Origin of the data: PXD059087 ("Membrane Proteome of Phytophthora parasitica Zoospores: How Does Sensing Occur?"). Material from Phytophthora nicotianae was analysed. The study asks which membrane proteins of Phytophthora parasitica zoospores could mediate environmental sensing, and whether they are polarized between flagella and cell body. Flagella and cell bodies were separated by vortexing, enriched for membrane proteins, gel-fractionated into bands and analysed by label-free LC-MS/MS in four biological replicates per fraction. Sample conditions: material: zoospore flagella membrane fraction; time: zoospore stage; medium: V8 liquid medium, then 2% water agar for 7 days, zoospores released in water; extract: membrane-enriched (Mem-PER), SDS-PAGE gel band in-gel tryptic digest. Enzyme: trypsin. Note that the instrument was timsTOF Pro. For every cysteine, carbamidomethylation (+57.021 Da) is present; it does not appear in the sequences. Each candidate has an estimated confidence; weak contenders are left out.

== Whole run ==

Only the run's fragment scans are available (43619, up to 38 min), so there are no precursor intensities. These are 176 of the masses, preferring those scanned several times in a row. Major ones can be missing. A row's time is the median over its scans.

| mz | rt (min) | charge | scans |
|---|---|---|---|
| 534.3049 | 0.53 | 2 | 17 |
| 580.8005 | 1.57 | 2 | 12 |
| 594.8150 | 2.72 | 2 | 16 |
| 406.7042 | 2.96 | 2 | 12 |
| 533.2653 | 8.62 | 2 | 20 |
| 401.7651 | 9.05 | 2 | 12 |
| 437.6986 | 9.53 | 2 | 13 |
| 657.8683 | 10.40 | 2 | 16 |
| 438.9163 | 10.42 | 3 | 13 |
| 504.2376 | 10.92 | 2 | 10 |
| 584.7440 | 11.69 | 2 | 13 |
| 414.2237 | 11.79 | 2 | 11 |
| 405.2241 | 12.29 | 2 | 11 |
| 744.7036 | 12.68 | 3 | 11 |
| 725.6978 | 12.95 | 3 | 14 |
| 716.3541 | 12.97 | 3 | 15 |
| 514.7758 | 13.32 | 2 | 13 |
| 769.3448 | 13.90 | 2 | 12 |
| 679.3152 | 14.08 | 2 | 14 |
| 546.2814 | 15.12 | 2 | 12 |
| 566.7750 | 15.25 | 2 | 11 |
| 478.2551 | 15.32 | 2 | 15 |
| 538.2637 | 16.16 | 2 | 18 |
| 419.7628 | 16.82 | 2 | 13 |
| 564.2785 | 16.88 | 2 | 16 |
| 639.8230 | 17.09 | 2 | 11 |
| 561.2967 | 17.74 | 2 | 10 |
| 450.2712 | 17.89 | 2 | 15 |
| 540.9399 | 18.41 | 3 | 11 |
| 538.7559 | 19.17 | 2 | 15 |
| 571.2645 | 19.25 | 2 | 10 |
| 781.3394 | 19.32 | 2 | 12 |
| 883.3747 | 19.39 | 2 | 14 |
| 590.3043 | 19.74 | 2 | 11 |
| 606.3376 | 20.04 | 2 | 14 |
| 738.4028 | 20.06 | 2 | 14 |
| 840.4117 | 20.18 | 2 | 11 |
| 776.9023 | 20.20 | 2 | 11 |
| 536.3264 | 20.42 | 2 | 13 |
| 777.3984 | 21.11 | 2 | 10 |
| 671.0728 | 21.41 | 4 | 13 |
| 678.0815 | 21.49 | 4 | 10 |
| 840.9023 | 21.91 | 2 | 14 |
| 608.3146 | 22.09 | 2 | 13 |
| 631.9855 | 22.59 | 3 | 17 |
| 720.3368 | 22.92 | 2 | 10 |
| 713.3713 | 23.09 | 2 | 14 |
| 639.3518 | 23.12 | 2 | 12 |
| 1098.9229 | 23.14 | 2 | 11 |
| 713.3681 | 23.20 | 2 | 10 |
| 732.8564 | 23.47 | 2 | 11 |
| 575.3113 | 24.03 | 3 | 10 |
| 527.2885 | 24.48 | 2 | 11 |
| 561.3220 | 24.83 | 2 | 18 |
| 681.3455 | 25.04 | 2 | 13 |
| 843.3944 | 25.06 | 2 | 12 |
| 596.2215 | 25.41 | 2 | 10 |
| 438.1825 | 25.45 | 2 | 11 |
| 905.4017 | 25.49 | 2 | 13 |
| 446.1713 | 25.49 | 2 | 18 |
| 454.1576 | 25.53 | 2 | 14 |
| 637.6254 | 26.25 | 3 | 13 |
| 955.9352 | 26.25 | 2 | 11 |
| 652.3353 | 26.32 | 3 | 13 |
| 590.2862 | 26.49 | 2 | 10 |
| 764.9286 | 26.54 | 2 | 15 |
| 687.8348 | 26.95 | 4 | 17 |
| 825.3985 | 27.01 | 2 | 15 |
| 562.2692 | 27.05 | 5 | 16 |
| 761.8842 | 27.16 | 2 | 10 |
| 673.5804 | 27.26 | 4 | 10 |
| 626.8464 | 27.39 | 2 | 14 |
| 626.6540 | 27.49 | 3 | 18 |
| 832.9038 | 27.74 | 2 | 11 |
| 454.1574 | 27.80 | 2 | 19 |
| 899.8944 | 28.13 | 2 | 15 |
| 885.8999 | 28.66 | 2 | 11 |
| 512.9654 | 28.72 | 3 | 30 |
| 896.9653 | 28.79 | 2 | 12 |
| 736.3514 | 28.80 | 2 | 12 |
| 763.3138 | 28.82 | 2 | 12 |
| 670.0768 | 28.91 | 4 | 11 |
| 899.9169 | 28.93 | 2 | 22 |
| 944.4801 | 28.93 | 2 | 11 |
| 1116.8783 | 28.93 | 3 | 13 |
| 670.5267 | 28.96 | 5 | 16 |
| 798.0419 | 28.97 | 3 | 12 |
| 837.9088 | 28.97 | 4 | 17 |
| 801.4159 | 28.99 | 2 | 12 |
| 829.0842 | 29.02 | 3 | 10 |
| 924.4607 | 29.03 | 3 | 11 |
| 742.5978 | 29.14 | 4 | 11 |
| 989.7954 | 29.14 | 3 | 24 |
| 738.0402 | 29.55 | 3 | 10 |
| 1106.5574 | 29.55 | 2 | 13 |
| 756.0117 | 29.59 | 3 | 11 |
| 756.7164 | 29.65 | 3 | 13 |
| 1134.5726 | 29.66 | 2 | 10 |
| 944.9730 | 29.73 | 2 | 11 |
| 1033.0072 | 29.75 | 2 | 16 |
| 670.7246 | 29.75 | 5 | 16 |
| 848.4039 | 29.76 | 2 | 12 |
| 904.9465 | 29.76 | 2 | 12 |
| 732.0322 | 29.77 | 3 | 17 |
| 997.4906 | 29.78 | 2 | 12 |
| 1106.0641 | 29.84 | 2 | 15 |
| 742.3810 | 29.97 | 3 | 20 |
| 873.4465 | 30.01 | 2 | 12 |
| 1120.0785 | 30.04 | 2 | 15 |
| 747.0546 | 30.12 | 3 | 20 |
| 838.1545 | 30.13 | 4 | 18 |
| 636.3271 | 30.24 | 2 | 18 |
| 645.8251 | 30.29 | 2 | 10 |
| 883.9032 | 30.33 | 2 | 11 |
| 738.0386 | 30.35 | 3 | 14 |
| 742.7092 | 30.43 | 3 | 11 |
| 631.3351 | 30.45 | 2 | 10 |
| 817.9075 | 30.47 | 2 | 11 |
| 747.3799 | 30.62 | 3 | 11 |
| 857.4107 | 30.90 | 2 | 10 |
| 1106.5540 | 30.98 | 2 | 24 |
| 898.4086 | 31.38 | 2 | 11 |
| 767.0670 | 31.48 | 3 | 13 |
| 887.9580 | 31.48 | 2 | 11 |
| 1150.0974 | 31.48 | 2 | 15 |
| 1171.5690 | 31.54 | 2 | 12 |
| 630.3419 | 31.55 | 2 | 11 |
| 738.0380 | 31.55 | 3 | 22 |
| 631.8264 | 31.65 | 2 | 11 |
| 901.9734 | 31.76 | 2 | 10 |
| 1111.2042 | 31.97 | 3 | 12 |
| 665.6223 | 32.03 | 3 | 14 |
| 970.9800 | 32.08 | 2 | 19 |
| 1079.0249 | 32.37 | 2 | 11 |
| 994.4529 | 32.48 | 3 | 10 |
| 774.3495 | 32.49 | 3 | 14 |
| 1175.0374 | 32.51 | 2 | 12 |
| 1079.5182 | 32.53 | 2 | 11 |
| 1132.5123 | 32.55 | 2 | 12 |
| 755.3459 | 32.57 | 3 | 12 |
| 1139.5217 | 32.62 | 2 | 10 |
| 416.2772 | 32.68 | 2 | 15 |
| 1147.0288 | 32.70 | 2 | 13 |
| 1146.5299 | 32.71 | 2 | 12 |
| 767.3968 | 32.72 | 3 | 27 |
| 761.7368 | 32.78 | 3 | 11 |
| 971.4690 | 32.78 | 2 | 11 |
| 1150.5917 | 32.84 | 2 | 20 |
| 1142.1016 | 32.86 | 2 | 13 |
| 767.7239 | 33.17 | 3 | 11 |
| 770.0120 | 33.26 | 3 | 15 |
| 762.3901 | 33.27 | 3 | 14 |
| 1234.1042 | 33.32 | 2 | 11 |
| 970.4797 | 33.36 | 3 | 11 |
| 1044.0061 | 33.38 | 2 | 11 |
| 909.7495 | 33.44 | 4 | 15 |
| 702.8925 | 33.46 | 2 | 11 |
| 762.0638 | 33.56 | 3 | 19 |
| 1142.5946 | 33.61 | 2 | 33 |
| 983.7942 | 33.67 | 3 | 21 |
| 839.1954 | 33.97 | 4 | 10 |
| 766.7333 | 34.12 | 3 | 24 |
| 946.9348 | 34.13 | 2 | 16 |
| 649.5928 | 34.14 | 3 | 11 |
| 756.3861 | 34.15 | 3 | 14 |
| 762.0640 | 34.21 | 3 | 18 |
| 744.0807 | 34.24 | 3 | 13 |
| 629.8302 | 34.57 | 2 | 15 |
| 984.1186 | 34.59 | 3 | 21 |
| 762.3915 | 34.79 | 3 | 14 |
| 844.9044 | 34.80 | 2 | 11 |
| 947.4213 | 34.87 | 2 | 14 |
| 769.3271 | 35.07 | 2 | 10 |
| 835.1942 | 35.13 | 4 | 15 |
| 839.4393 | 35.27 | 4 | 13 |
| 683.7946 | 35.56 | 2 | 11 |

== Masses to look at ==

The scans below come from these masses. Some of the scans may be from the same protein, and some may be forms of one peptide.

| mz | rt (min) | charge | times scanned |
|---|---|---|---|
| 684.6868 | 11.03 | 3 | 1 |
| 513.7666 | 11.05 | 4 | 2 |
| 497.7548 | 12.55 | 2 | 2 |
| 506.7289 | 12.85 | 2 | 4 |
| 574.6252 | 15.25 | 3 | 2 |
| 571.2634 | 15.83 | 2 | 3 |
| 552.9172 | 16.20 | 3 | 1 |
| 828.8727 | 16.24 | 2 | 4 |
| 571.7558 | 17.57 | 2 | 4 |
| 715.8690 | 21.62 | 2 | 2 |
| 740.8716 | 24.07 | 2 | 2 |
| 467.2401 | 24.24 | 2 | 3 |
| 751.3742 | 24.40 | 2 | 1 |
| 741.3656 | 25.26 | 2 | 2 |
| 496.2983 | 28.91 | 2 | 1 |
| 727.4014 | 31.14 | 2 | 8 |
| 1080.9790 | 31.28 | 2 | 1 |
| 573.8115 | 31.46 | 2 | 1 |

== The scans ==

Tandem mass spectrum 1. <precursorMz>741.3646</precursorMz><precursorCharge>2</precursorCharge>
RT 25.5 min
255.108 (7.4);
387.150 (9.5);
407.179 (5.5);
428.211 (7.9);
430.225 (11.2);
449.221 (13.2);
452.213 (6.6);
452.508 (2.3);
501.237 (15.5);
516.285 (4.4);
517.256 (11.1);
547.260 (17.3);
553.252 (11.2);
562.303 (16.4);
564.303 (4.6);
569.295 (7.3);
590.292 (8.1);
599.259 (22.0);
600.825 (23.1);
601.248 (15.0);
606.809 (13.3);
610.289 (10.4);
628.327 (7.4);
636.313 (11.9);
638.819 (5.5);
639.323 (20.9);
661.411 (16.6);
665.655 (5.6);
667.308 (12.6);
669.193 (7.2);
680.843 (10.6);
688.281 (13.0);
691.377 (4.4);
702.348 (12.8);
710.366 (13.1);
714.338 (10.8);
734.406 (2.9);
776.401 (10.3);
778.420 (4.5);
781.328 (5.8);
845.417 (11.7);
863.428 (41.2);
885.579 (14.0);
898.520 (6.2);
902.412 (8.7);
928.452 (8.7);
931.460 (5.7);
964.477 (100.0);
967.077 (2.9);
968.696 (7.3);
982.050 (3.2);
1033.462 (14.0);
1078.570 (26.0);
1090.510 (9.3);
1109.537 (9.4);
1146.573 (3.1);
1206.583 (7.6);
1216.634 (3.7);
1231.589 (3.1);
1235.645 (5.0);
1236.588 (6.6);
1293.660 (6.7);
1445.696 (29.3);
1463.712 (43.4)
Peptide call: TSSQ(deam)ITSDVIGNMK
Match confidence: fairly high, 90%
Alternatives: TSSQITSDVIGNMK selected as M+1 - very low, 5%
The extra dalton could be deamidation or an isotope peak.
Source protein: Secreted protein (AM587_10007727, A0A0W8CTG8)
Marked peaks (top candidate):
b4-H2O+	387.15
y4+	449.22
y5+	562.30
y12-NH3++	638.82
y7+	776.40
y8-H2O+	845.42
y8+	863.43
b9-H2O+	902.41
y9+	964.48
b11+	1090.51
y11+	1206.58
y12+	1293.66

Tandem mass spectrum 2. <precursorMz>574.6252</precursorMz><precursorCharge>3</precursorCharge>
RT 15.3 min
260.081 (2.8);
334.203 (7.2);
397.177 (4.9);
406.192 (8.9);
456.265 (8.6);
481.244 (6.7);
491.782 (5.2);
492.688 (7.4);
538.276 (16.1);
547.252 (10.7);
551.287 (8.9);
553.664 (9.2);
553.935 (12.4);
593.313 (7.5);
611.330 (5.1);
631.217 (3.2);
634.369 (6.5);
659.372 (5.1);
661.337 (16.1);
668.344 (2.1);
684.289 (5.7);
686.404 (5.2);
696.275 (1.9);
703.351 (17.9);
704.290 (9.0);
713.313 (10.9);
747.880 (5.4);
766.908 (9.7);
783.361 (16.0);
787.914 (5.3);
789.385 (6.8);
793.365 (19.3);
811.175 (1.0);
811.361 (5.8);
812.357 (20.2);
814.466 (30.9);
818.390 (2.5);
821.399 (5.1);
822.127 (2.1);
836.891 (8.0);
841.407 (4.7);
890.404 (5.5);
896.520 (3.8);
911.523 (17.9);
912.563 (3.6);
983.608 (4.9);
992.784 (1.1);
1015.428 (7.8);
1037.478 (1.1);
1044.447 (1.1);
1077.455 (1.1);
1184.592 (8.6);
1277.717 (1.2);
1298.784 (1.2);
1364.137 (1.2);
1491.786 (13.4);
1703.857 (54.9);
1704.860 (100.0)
Peptide call: ETVAHSDAPFVNHLGK
Match confidence: fairly high, 90%
Source protein: NADH dehydrogenase [ubiquinone] 1 alpha subcomplex subunit 12 (AM587_10006796, W2LRD3)
Marked peaks:
y6++	334.20
b8-H2O++	397.18
b8++	406.19
y8++	456.27
y9++	491.78
b5+	538.28
y5-NH3+	551.29
y12++	661.34
y15-H2O++	787.91
b8-H2O+	793.37
b8+	811.36
y7+	814.47
b9-H2O+	890.40
y8+	911.52
b10-H2O+	1037.48
y11+	1184.59
y14+	1491.79

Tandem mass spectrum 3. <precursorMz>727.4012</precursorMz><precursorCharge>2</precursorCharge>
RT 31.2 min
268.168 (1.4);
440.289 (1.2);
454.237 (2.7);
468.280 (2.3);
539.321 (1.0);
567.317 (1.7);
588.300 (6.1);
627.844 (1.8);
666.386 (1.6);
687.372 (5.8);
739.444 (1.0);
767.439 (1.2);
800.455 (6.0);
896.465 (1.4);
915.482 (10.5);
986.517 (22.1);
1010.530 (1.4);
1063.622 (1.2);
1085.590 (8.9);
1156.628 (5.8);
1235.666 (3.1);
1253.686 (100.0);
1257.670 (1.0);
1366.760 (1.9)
Peptide call: SLPAVADLVTENPK
Match confidence: high, 99%
Source protein: Secreted protein (AM587_10007727, A0A0W8CTG8)
Marked peaks:
internal-PAV	268.17
a5+	440.29
b5+	468.28
b6+	539.32
internal-PAVADL	567.32
y5+	588.30
y6+	687.37
b8+	767.44
y7+	800.46
y8+	915.48
y9+	986.52
y10+	1085.59
y11+	1156.63
y12-H2O+	1235.67
y12+	1253.69
y13+	1366.76

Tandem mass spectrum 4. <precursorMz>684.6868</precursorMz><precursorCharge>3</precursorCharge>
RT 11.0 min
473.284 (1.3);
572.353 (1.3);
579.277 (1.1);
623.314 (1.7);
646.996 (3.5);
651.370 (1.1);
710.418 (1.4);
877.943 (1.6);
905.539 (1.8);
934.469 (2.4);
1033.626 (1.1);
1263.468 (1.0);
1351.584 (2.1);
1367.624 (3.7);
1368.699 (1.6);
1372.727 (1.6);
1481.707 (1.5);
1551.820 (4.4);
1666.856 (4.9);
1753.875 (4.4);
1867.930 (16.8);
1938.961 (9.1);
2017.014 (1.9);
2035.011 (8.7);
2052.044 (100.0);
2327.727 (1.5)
Peptide call: IANSDSYHMKPVHVVQAR
Match confidence: high, 99%
Source protein: a variant or close relative of Secreted protein (AM587_10007727, A0A0W8CTG8)
Marked peaks:
y4+	473.28
y5+	572.35
y16+++	623.31
y17+++	647.00
y11++	651.37
y8+	905.54
y16++	934.47
y9+	1033.63
y13+	1551.82
y14+	1666.86
y15+	1753.88
y16+	1867.93
y17+	1938.96
p+	2052.04

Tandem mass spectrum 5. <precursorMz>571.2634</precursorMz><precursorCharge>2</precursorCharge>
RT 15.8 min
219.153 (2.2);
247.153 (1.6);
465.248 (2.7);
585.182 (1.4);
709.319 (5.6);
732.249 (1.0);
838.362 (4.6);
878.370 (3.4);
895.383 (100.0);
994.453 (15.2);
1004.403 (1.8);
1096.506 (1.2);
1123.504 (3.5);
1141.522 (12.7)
Peptide call: FVGEDENGFK
Match confidence: high, 99%
Source protein: NADH dehydrogenase [ubiquinone] 1 alpha subcomplex subunit 12 (AM587_10006796, W2LRD3)
Marked peaks:
a2+	219.15
y4+	465.25
y6+	709.32
y7+	838.36
y8+	895.38
y9+	994.45
p+	1141.52

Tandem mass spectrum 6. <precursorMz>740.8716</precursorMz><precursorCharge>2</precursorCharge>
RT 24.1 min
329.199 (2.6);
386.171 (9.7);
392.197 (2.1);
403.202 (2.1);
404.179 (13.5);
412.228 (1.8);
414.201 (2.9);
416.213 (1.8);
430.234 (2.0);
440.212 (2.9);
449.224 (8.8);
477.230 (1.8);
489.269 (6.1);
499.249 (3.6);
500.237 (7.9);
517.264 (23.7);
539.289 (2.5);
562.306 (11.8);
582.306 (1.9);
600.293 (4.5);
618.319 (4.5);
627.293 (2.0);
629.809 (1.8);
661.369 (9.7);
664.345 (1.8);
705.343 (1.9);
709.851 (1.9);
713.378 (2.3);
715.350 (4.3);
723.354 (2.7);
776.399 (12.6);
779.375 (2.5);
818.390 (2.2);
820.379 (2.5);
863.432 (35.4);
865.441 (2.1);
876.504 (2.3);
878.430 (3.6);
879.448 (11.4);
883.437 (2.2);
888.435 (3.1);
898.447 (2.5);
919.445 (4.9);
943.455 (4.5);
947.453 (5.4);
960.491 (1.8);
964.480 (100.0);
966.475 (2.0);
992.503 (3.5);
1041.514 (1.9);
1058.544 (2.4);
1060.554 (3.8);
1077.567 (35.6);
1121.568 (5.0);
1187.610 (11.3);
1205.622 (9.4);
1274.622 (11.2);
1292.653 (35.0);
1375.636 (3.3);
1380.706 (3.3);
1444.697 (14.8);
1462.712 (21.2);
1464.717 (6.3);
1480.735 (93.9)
Against scan 1, this peptide measures about 0.99 Da lighter. Shared peaks include scan 1's y4+, y5+, y7+, y8+ and y9+. Shifted by that mass: scan 1's y11+ to 1205.62, y12+ to 1292.65.
Peptide call: TSSQITSDVIGNMK
Match confidence: high, 99%
Source protein: Secreted protein (AM587_10007727, A0A0W8CTG8)
Marked peaks:
b4-H2O+	386.17
y3+	392.20
b4+	404.18
internal-SSQI	416.21
internal-SQIT	430.23
y4+	449.22
a5+	489.27
b5-H2O+	499.25
b5-NH3+	500.24
b5+	517.26
y10++	539.29
y5+	562.31
b6-H2O+	600.29
b6+	618.32
y6+	661.37
b7+	705.34
y7+	776.40
b8+	820.38
y8+	863.43
b9+	919.45
y9-NH3+	947.45
y9+	964.48
y10+	1077.57
y11-H2O+	1187.61
y11+	1205.62
y12+	1292.65
p+	1480.74

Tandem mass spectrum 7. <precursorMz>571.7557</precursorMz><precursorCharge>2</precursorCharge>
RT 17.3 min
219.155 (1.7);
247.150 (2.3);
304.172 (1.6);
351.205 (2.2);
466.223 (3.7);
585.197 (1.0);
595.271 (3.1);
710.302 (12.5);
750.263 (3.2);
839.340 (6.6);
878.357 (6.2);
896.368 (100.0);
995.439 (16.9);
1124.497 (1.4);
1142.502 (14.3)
Compared with scan 5, the neutral mass is about 0.98 Da heavier. Shifted by that mass: that scan's y4+ to 466.22, y6+ to 710.30, y7+ to 839.34, y8+ to 896.37, y9+ to 995.44.
Peptide call: FVGEDEN(deam)GFK
Match confidence: high, 98%
Source protein: NADH dehydrogenase [ubiquinone] 1 alpha subcomplex subunit 12 (AM587_10006796, W2LRD3)
Marked peaks:
y3+	351.21
y4+	466.22
y5+	595.27
y6+	710.30
y7+	839.34
y8-H2O+	878.36
y8+	896.37
y9+	995.44
p+	1142.50

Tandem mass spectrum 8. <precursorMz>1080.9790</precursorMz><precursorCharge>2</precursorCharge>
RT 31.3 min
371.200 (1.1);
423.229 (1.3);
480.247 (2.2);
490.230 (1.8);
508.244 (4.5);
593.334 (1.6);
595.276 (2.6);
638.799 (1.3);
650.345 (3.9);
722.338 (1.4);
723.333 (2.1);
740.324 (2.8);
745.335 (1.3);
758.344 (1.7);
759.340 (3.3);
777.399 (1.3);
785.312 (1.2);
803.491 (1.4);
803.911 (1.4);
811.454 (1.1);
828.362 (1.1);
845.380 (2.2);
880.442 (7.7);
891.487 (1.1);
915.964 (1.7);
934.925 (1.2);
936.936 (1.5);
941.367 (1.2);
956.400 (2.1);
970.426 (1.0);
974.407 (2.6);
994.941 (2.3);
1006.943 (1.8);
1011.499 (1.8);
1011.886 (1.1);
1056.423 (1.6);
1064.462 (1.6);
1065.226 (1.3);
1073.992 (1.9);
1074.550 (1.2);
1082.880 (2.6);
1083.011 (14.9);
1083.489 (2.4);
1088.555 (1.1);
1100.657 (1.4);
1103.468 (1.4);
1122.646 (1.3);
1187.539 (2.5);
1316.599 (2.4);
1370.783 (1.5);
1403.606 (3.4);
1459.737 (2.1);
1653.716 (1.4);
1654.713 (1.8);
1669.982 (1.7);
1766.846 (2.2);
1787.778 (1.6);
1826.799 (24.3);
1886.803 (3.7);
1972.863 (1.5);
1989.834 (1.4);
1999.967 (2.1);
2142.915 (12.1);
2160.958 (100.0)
Peptide call: TATYASYSEFCTEGGIEFK
Match confidence: high, 99%
Source protein: Secreted protein (AM587_10007727, A0A0W8CTG8)
Marked peaks:
y3+	423.23
a5+	480.25
b5-H2O+	490.23
b5+	508.24
y5+	593.33
b6+	595.28
y6+	650.35
b7-H2O+	740.32
b7+	758.34
b8+	845.38
y8+	880.44
b9-H2O+	956.40
b9+	974.41
y17++	994.94
b10-H2O+	1103.47
y10+	1187.54
y11+	1316.60
y12+	1403.61
y14+	1653.72
y14+ 13C	1654.71
p+	2160.96

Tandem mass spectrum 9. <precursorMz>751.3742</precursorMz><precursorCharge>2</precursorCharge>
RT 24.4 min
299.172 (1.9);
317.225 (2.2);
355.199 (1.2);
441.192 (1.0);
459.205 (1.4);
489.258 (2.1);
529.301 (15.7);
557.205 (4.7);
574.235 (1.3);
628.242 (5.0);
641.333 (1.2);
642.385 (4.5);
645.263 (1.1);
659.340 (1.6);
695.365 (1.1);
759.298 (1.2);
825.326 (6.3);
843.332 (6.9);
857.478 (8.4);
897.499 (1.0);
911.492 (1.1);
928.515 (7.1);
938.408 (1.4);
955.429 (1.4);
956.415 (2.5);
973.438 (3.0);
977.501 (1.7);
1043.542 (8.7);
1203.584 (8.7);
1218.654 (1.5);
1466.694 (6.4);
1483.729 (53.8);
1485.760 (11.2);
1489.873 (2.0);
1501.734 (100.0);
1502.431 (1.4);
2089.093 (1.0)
Peptide call: QGLCDANTLPDGIK
Match confidence: high, 99%
Source protein: Secreted protein (AM587_10007727, A0A0W8CTG8)
Marked peaks:
b3+	299.17
y3+	317.23
b4-H2O+	441.19
b4+	459.21
y5+	529.30
b5-NH3+	557.21
b5+	574.24
b6-NH3+	628.24
y6+	642.39
b6+	645.26
b8-NH3+	843.33
y8+	857.48
y9-NH3+	911.49
y9+	928.52
b9-H2O+	955.43
b9-NH3+	956.42
b9+	973.44
y10+	1043.54
y11+	1203.58
p+	1501.73

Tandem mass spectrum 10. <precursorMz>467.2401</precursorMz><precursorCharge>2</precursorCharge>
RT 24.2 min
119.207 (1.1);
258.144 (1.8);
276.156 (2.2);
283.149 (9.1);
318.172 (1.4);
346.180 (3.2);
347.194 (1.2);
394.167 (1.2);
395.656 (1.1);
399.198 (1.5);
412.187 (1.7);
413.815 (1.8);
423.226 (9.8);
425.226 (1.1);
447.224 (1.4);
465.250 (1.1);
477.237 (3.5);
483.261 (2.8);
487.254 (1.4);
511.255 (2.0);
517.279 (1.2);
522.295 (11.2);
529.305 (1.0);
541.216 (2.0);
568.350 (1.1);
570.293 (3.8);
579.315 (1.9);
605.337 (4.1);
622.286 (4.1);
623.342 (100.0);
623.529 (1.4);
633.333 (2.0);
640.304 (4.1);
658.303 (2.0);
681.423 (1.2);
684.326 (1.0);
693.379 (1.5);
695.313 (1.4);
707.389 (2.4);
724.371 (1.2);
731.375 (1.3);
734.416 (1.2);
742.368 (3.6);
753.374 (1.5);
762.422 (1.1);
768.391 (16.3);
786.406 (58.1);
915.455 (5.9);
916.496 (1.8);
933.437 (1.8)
Peptide call: FYTVFEK
Match confidence: high, 99%
Source protein: NADH dehydrogenase [ubiquinone] 1 alpha subcomplex subunit 12 (AM587_10006796, W2LRD3)
Marked peaks:
y2-H2O+	258.14
y2+	276.16
a2+	283.15
b3+	412.19
y3+	423.23
internal-TVFE	477.24
a4+	483.26
b4+	511.26
y4+	522.30
y5-H2O+	605.34
y5+	623.34
y6-H2O+	768.39
y6+	786.41

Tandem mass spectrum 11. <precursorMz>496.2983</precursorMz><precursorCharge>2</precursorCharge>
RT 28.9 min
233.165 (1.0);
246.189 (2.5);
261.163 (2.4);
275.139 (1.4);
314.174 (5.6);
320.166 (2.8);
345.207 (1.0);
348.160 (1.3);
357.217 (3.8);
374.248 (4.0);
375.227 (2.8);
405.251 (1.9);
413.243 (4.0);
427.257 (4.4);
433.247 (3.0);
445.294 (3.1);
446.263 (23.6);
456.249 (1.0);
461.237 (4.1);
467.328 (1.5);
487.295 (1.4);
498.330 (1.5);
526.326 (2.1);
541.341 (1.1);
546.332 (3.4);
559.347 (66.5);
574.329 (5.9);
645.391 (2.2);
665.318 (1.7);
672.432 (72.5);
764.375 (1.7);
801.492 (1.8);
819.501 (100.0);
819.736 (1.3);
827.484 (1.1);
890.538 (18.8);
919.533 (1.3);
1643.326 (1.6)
Peptide call: TAIFLAEVK
Match confidence: low, 50%
Alternatives: TIAFLAEVK - very low, 25%; something else - very low, 25%
These differ by one swap of neighbours.
Marked peaks (top candidate):
internal-IF-CO	233.17
internal-IF	261.16
internal-LAE	314.17
y3-H2O+	357.22
internal-IFL	374.25
y3+	375.23
a4+	405.25
internal-LAEV	413.24
b4+	433.25
y4+	446.26
p-H2O++	487.30
y5-H2O+	541.34
b5+	546.33
y5+	559.35
y7-H2O+	801.49
y7+	819.50
y8+	890.54

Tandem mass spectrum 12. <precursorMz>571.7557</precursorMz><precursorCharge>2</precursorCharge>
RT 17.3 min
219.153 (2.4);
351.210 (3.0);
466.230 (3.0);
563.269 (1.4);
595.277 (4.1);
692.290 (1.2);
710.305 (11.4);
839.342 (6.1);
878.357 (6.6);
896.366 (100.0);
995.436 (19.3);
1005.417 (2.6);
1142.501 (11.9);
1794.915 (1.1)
Same precursor as scan 7 and at about the same time. Shared peaks include that scan's y4+, y5+, y6+, y7+, y8+ and y9+.
Peptide call: FVGEDEN(deam)GFK
Match confidence: high, 98%
Source protein: NADH dehydrogenase [ubiquinone] 1 alpha subcomplex subunit 12 (AM587_10006796, W2LRD3)
Marked peaks:
a2+	219.15
y4+	466.23
y5+	595.28
y6-H2O+	692.29
y6+	710.31
y7+	839.34
y8-H2O+	878.36
y8+	896.37
y9+	995.44
p+	1142.50

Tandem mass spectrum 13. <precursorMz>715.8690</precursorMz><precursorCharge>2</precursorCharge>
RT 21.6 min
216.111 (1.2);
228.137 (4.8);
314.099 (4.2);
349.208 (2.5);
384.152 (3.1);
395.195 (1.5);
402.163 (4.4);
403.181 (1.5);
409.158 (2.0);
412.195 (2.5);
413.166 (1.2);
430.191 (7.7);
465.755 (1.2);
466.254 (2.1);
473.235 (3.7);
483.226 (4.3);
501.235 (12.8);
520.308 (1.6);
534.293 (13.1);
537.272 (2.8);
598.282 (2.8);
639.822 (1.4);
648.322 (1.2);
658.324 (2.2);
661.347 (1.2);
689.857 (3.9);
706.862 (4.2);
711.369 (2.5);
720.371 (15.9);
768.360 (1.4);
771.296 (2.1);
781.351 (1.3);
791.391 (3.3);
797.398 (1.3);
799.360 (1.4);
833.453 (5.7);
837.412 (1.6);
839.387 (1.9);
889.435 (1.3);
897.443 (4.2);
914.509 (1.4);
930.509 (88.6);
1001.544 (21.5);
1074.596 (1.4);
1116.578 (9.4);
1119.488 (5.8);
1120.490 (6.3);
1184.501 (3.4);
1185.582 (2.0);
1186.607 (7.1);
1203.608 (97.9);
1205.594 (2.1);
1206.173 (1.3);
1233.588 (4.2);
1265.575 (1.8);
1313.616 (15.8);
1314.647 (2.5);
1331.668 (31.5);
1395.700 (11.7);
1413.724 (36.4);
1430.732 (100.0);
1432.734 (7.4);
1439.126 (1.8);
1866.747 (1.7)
Peptide call: VQSDAPLWNATTK
Match confidence: high, 99%
Source protein: Secreted protein (AM587_10007727, A0A0W8CTG8)
Marked peaks:
b2+	228.14
y3+	349.21
internal-QSDA	402.16
b4-NH3+	413.17
b4+	430.19
y8++	465.76
a5+	473.24
b5-H2O+	483.23
b5+	501.24
y5+	534.29
b6+	598.28
p-H2O++	706.86
b7+	711.37
y6+	720.37
y7+	833.45
b8+	897.44
y8+	930.51
y9+	1001.54
y10+	1116.58
y11-H2O+	1185.58
y11+	1203.61
y12-NH3+	1314.65
y12+	1331.67
p+	1430.73

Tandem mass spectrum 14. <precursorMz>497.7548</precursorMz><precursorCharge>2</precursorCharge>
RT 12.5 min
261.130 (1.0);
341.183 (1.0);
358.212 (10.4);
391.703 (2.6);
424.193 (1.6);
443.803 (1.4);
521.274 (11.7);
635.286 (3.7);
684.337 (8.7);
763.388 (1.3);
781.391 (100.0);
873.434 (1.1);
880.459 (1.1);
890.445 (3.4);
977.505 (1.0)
Peptide call: NVPYYPNK
Match confidence: high, 99%
Source protein: NADH dehydrogenase [ubiquinone] 1 alpha subcomplex subunit 12 (AM587_10006796, W2LRD3)
Marked peaks:
y3-NH3+	341.18
y3+	358.21
y4+	521.27
internal-PYYPN	635.29
y5+	684.34
y6+	781.39
y7+	880.46

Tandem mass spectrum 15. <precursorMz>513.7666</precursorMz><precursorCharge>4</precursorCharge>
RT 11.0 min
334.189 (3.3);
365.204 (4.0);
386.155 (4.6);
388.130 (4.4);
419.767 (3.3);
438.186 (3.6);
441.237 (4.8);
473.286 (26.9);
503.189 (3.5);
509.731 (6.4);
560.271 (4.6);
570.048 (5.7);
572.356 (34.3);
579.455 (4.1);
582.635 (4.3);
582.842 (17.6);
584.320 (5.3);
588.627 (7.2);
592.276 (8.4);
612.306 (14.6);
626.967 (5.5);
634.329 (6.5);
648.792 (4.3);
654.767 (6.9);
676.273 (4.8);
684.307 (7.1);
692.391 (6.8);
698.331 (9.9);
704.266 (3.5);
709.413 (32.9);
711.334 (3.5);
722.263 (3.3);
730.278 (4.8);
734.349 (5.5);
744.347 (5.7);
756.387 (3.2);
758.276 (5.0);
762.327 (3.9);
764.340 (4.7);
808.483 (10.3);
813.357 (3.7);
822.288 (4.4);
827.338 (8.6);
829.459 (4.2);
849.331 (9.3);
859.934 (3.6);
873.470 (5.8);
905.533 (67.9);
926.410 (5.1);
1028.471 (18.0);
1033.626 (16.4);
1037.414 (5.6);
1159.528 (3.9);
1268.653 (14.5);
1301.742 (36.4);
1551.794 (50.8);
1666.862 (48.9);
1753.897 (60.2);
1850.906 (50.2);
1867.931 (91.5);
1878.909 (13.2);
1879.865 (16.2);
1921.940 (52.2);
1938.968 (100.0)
Same neutral mass as scan 4, at another charge and at about the same time. Recurring here: scan 4's y4+, y5+, y8+, y9+, y14+, y15+, y16+ and y17+.
Peptide call: IANSDSYHMKPVHVVQAR
Match confidence: high, 99%
Source protein: a variant or close relative of Secreted protein (AM587_10007727, A0A0W8CTG8)
Marked peaks:
internal-PVH	334.19
y4+	473.29
internal-DSYH	503.19
internal-YHMK	560.27
y5+	572.36
y10++	582.84
y6-NH3+	692.39
y6+	709.41
y7+	808.48
y8+	905.53
y9+	1033.63
y11+	1301.74
y14+	1666.86
y15+	1753.90
y16-NH3+	1850.91
y16+	1867.93
y17-NH3+	1921.94
y17+	1938.97

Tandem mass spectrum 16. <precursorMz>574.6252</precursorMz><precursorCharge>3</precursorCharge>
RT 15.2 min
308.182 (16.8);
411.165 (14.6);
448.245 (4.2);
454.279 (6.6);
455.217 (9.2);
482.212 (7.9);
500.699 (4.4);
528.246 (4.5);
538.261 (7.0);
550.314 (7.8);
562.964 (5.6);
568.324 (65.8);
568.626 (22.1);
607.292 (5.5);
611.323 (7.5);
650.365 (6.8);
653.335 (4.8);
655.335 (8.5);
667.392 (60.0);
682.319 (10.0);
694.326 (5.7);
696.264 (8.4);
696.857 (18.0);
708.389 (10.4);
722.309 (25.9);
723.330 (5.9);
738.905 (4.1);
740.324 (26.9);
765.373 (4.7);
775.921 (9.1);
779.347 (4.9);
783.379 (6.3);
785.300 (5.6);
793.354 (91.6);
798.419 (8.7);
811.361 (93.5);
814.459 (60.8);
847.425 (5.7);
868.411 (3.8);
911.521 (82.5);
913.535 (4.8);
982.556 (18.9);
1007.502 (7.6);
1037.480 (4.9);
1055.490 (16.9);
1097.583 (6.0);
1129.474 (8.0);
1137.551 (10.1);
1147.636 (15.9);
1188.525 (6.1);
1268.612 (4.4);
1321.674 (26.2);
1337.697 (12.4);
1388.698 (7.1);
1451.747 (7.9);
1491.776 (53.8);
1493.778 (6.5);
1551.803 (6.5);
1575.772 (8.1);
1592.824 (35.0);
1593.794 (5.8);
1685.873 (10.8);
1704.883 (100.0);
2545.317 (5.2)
Same precursor as scan 2 and at about the same time. Recurring here: scan 2's b8+, y7+, y8+ and y14+.
Peptide call: ETVAHSDAPFVNHLGK
Match confidence: high, 99%
Source protein: NADH dehydrogenase [ubiquinone] 1 alpha subcomplex subunit 12 (AM587_10006796, W2LRD3)
Marked peaks:
internal-AHSD	411.17
y4+	454.28
b10++	528.25
b5+	538.26
y5+	568.32
p-H2O+++	568.63
b6-H2O+	607.29
y6-NH3+	650.37
y6+	667.39
b13-H2O++	694.33
y13++	696.86
internal-PFVNHL	708.39
b7-H2O+	722.31
b7+	740.32
b8-H2O+	793.35
b8+	811.36
y7+	814.46
y8+	911.52
y9+	982.56
b10-H2O+	1037.48
b10+	1055.49
y10+	1097.58
y12+	1321.67
y14+	1491.78
b15+	1575.77
y15+	1592.82

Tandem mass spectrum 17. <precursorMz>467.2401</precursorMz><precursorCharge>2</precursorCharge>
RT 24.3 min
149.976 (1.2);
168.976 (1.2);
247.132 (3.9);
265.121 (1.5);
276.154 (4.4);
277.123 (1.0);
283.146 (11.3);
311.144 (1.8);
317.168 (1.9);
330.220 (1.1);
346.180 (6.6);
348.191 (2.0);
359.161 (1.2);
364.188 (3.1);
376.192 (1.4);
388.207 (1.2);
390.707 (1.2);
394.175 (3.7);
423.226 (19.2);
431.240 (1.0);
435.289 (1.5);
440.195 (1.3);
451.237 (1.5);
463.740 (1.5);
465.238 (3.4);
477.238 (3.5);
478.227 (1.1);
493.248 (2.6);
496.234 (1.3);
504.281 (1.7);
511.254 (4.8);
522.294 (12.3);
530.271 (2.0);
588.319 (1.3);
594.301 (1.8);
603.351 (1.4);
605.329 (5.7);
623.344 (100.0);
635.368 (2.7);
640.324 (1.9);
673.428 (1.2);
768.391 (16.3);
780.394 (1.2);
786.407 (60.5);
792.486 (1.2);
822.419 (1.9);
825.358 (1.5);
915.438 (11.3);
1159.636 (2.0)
The same precursor as scan 10 and at about the same time. Shared peaks include scan 10's b4+, y2+, y3+, y4+, y5+ and y6+.
Peptide call: FYTVFEK
Match confidence: high, 99%
Source protein: NADH dehydrogenase [ubiquinone] 1 alpha subcomplex subunit 12 (AM587_10006796, W2LRD3)
Marked peaks:
internal-YT	265.12
y2+	276.15
a2+	283.15
b2+	311.14
internal-YTV-H2O	346.18
internal-TVF	348.19
internal-YTV	364.19
b3-H2O+	394.18
y3+	423.23
internal-TVFE	477.24
b4-H2O+	493.25
y4-H2O+	504.28
b4+	511.25
y4+	522.29
y5-H2O+	605.33
y5+	623.34
b5-H2O+	640.32
y6-H2O+	768.39
y6+	786.41

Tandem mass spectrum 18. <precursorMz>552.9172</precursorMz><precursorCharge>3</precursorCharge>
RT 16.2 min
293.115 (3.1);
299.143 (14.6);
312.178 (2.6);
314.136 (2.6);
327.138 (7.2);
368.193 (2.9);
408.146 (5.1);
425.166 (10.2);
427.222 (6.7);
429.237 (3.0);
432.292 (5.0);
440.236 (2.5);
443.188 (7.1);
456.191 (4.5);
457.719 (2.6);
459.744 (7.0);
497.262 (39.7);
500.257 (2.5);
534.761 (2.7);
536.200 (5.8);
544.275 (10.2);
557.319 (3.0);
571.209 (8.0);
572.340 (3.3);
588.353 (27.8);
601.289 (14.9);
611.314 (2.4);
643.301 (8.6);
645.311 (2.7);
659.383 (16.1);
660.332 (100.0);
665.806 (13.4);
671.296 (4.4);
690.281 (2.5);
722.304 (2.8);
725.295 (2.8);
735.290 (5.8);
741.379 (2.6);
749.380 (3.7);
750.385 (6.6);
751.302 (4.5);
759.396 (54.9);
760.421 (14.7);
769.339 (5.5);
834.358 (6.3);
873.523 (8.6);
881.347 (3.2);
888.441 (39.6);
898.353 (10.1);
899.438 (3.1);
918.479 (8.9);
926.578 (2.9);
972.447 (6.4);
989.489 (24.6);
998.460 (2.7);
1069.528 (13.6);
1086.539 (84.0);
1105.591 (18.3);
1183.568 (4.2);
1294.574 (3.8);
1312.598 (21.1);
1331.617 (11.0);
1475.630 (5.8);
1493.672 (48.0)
Peptide call: YYEDPTEVYGQHR
Match confidence: high, 99%
Source protein: NADH dehydrogenase [ubiquinone] 1 alpha subcomplex subunit 12 (AM587_10006796, W2LRD3)
Marked peaks:
internal-YE	293.12
a2+	299.14
y2+	312.18
internal-DPT	314.14
b2+	327.14
internal-YED	408.15
internal-PTEV	427.22
y3+	440.24
y4+	497.26
b4+	571.21
y10++	601.29
y5-NH3+	643.30
y5+	660.33
y11++	665.81
b6-H2O+	751.30
y6+	759.40
y7+	888.44
b7+	898.35
y8+	989.49
y9-NH3+	1069.53
y9+	1086.54
y10-H2O+	1183.57
y11-H2O+	1312.60
y12+	1493.67

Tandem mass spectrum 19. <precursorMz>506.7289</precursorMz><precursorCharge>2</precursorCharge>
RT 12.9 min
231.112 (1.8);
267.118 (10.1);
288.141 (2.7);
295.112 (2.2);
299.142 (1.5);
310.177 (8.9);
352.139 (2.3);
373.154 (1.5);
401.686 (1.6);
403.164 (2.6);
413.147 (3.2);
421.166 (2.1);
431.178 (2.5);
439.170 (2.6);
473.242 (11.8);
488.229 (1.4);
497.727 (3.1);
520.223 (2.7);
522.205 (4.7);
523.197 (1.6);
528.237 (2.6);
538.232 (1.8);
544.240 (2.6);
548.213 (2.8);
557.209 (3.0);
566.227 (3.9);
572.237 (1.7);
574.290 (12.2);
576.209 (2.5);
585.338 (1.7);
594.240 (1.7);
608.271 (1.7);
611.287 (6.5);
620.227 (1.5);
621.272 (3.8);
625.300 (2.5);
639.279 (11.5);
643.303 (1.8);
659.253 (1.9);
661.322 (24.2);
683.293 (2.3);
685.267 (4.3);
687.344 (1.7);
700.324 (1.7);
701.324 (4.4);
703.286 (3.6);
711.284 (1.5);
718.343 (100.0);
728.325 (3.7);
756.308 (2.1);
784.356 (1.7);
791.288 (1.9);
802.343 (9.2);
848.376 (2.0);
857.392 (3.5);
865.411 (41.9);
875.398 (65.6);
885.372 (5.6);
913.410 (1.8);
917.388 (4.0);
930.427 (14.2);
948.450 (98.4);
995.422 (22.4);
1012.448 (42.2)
Peptide call: M(ox)FGSTYYK
Match confidence: high, 99%
Source protein: Secreted protein (AM587_10007727, A0A0W8CTG8)
Marked peaks:
b2-CH4SO+	231.11
a2+	267.12
b2+	295.11
y2+	310.18
b3+	352.14
b4+	439.17
y3+	473.24
p-H2O++	497.73
b5-H2O+	522.21
y4+	574.29
b6-CH4SO+	639.28
y5+	661.32
b6-H2O+	685.27
y6-NH3+	701.32
b6+	703.29
y6+	718.34
b7-CH4SO+	802.34
y7+	865.41
p+	1012.45

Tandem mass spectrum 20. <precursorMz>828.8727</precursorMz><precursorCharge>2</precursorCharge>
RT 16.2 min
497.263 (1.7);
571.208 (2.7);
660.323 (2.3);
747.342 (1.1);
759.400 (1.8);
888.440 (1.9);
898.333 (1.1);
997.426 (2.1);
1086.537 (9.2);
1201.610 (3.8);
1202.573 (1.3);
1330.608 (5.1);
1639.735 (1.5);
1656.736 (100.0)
Same neutral mass as scan 18, in a different charge state and at about the same time. Recurring here: scan 18's b4+, y4+, y5+, y6+, y7+ and y9+.
Peptide call: YYEDPTEVYGQHR
Match confidence: high, 99%
Source protein: NADH dehydrogenase [ubiquinone] 1 alpha subcomplex subunit 12 (AM587_10006796, W2LRD3)
Marked peaks:
y4+	497.26
b4+	571.21
y5+	660.32
y12++	747.34
y6+	759.40
y7+	888.44
b8+	997.43
y9+	1086.54
y11+	1330.61
p+	1656.74

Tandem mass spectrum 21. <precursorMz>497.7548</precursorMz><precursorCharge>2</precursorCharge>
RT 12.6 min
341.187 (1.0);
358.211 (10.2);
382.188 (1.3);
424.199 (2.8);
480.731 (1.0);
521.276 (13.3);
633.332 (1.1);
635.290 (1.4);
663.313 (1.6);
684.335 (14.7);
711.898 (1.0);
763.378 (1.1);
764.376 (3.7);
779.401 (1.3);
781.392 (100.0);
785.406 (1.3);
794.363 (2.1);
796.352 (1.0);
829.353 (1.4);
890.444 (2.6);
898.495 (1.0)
The same precursor as scan 14 and at about the same time. Recurring here: scan 14's y3+, y4+, y5+ and y6+.
Peptide call: NVPYYPNK
Match confidence: high, 99%
Source protein: NADH dehydrogenase [ubiquinone] 1 alpha subcomplex subunit 12 (AM587_10006796, W2LRD3)
Marked peaks:
y3-NH3+	341.19
y3+	358.21
y4+	521.28
y5+	684.34
y6-NH3+	764.38
y6+	781.39

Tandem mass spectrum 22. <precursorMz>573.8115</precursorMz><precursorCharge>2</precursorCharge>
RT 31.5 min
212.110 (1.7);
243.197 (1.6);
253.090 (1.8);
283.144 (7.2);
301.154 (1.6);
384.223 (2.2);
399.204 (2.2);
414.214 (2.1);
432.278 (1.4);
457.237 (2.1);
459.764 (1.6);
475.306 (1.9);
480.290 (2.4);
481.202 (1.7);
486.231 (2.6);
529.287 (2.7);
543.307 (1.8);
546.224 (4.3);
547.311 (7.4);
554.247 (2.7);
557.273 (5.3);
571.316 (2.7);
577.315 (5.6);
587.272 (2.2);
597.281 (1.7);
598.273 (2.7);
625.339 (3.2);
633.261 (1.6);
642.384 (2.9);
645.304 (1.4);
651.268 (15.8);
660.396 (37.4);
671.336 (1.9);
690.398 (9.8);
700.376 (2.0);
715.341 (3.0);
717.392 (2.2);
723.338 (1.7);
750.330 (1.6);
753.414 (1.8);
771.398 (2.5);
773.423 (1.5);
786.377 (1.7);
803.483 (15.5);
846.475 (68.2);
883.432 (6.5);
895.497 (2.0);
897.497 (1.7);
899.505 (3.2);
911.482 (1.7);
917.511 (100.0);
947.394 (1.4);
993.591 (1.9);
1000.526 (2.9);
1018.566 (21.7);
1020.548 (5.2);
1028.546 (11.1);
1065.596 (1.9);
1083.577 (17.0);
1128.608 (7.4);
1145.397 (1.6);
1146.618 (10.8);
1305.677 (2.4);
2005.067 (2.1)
Peptide call: GATAWIDALTK
Match confidence: high, 99%
Source protein: Secreted protein (AM587_10007727, A0A0W8CTG8)
Marked peaks:
b4-H2O+	283.14
b4+	301.15
y4+	432.28
y5+	547.31
y6-H2O+	642.38
y6+	660.40
b7+	715.34
b8+	786.38
y7+	846.48
y8-H2O+	899.51
y8+	917.51
b10+	1000.53
y9+	1018.57
p+	1146.62

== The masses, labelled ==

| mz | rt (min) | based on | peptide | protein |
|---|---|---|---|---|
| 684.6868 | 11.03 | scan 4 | IANSDSYHMKPVHVVQAR | a variant or close relative of Secreted protein (A0A0W8CTG8) |
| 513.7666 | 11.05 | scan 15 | IANSDSYHMKPVHVVQAR | a variant or close relative of Secreted protein (A0A0W8CTG8) |
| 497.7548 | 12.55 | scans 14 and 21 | NVPYYPNK | NADH dehydrogenase [ubiquinone] 1 alpha subcomplex subunit 12 (W2LRD3) |
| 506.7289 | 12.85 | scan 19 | M(ox)FGSTYYK | Secreted protein (A0A0W8CTG8) |
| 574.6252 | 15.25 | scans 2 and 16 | ETVAHSDAPFVNHLGK | NADH dehydrogenase [ubiquinone] 1 alpha subcomplex subunit 12 (W2LRD3) |
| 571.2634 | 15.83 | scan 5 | FVGEDENGFK | NADH dehydrogenase [ubiquinone] 1 alpha subcomplex subunit 12 (W2LRD3) |
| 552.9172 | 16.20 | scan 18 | YYEDPTEVYGQHR | NADH dehydrogenase [ubiquinone] 1 alpha subcomplex subunit 12 (W2LRD3) |
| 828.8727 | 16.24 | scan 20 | YYEDPTEVYGQHR | NADH dehydrogenase [ubiquinone] 1 alpha subcomplex subunit 12 (W2LRD3) |
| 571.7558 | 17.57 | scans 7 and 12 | FVGEDEN(deam)GFK | NADH dehydrogenase [ubiquinone] 1 alpha subcomplex subunit 12 (W2LRD3) |
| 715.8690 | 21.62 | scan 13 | VQSDAPLWNATTK | Secreted protein (A0A0W8CTG8) |
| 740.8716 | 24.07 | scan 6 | TSSQITSDVIGNMK | Secreted protein (A0A0W8CTG8) |
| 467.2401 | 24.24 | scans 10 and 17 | FYTVFEK | NADH dehydrogenase [ubiquinone] 1 alpha subcomplex subunit 12 (W2LRD3) |
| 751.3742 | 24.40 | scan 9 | QGLCDANTLPDGIK | Secreted protein (A0A0W8CTG8) |
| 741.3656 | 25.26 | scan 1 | TSSQ(deam)ITSDVIGNMK | Secreted protein (A0A0W8CTG8) |
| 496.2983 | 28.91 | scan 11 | TAIFLAEVK (uncertain) | - |
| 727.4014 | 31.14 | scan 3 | SLPAVADLVTENPK | Secreted protein (A0A0W8CTG8) |
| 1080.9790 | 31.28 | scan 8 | TATYASYSEFCTEGGIEFK | Secreted protein (A0A0W8CTG8) |
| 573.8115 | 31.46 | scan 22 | GATAWIDALTK | Secreted protein (A0A0W8CTG8) |

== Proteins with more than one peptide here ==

- Scans 1, 3, 4, 6, 8, 9, 13, 15, 19 and 22: 8 peptides of Secreted protein (AM587_10007727, A0A0W8CTG8) or of its close relatives.
- Scans 2, 5, 7, 10, 12, 14, 16, 17, 18, 20 and 21: 5 peptides of NADH dehydrogenase [ubiquinone] 1 alpha subcomplex subunit 12 (AM587_10006796, W2LRD3). These scans cover residues 34-40, 68-90 and 137-160 of its 226 residues.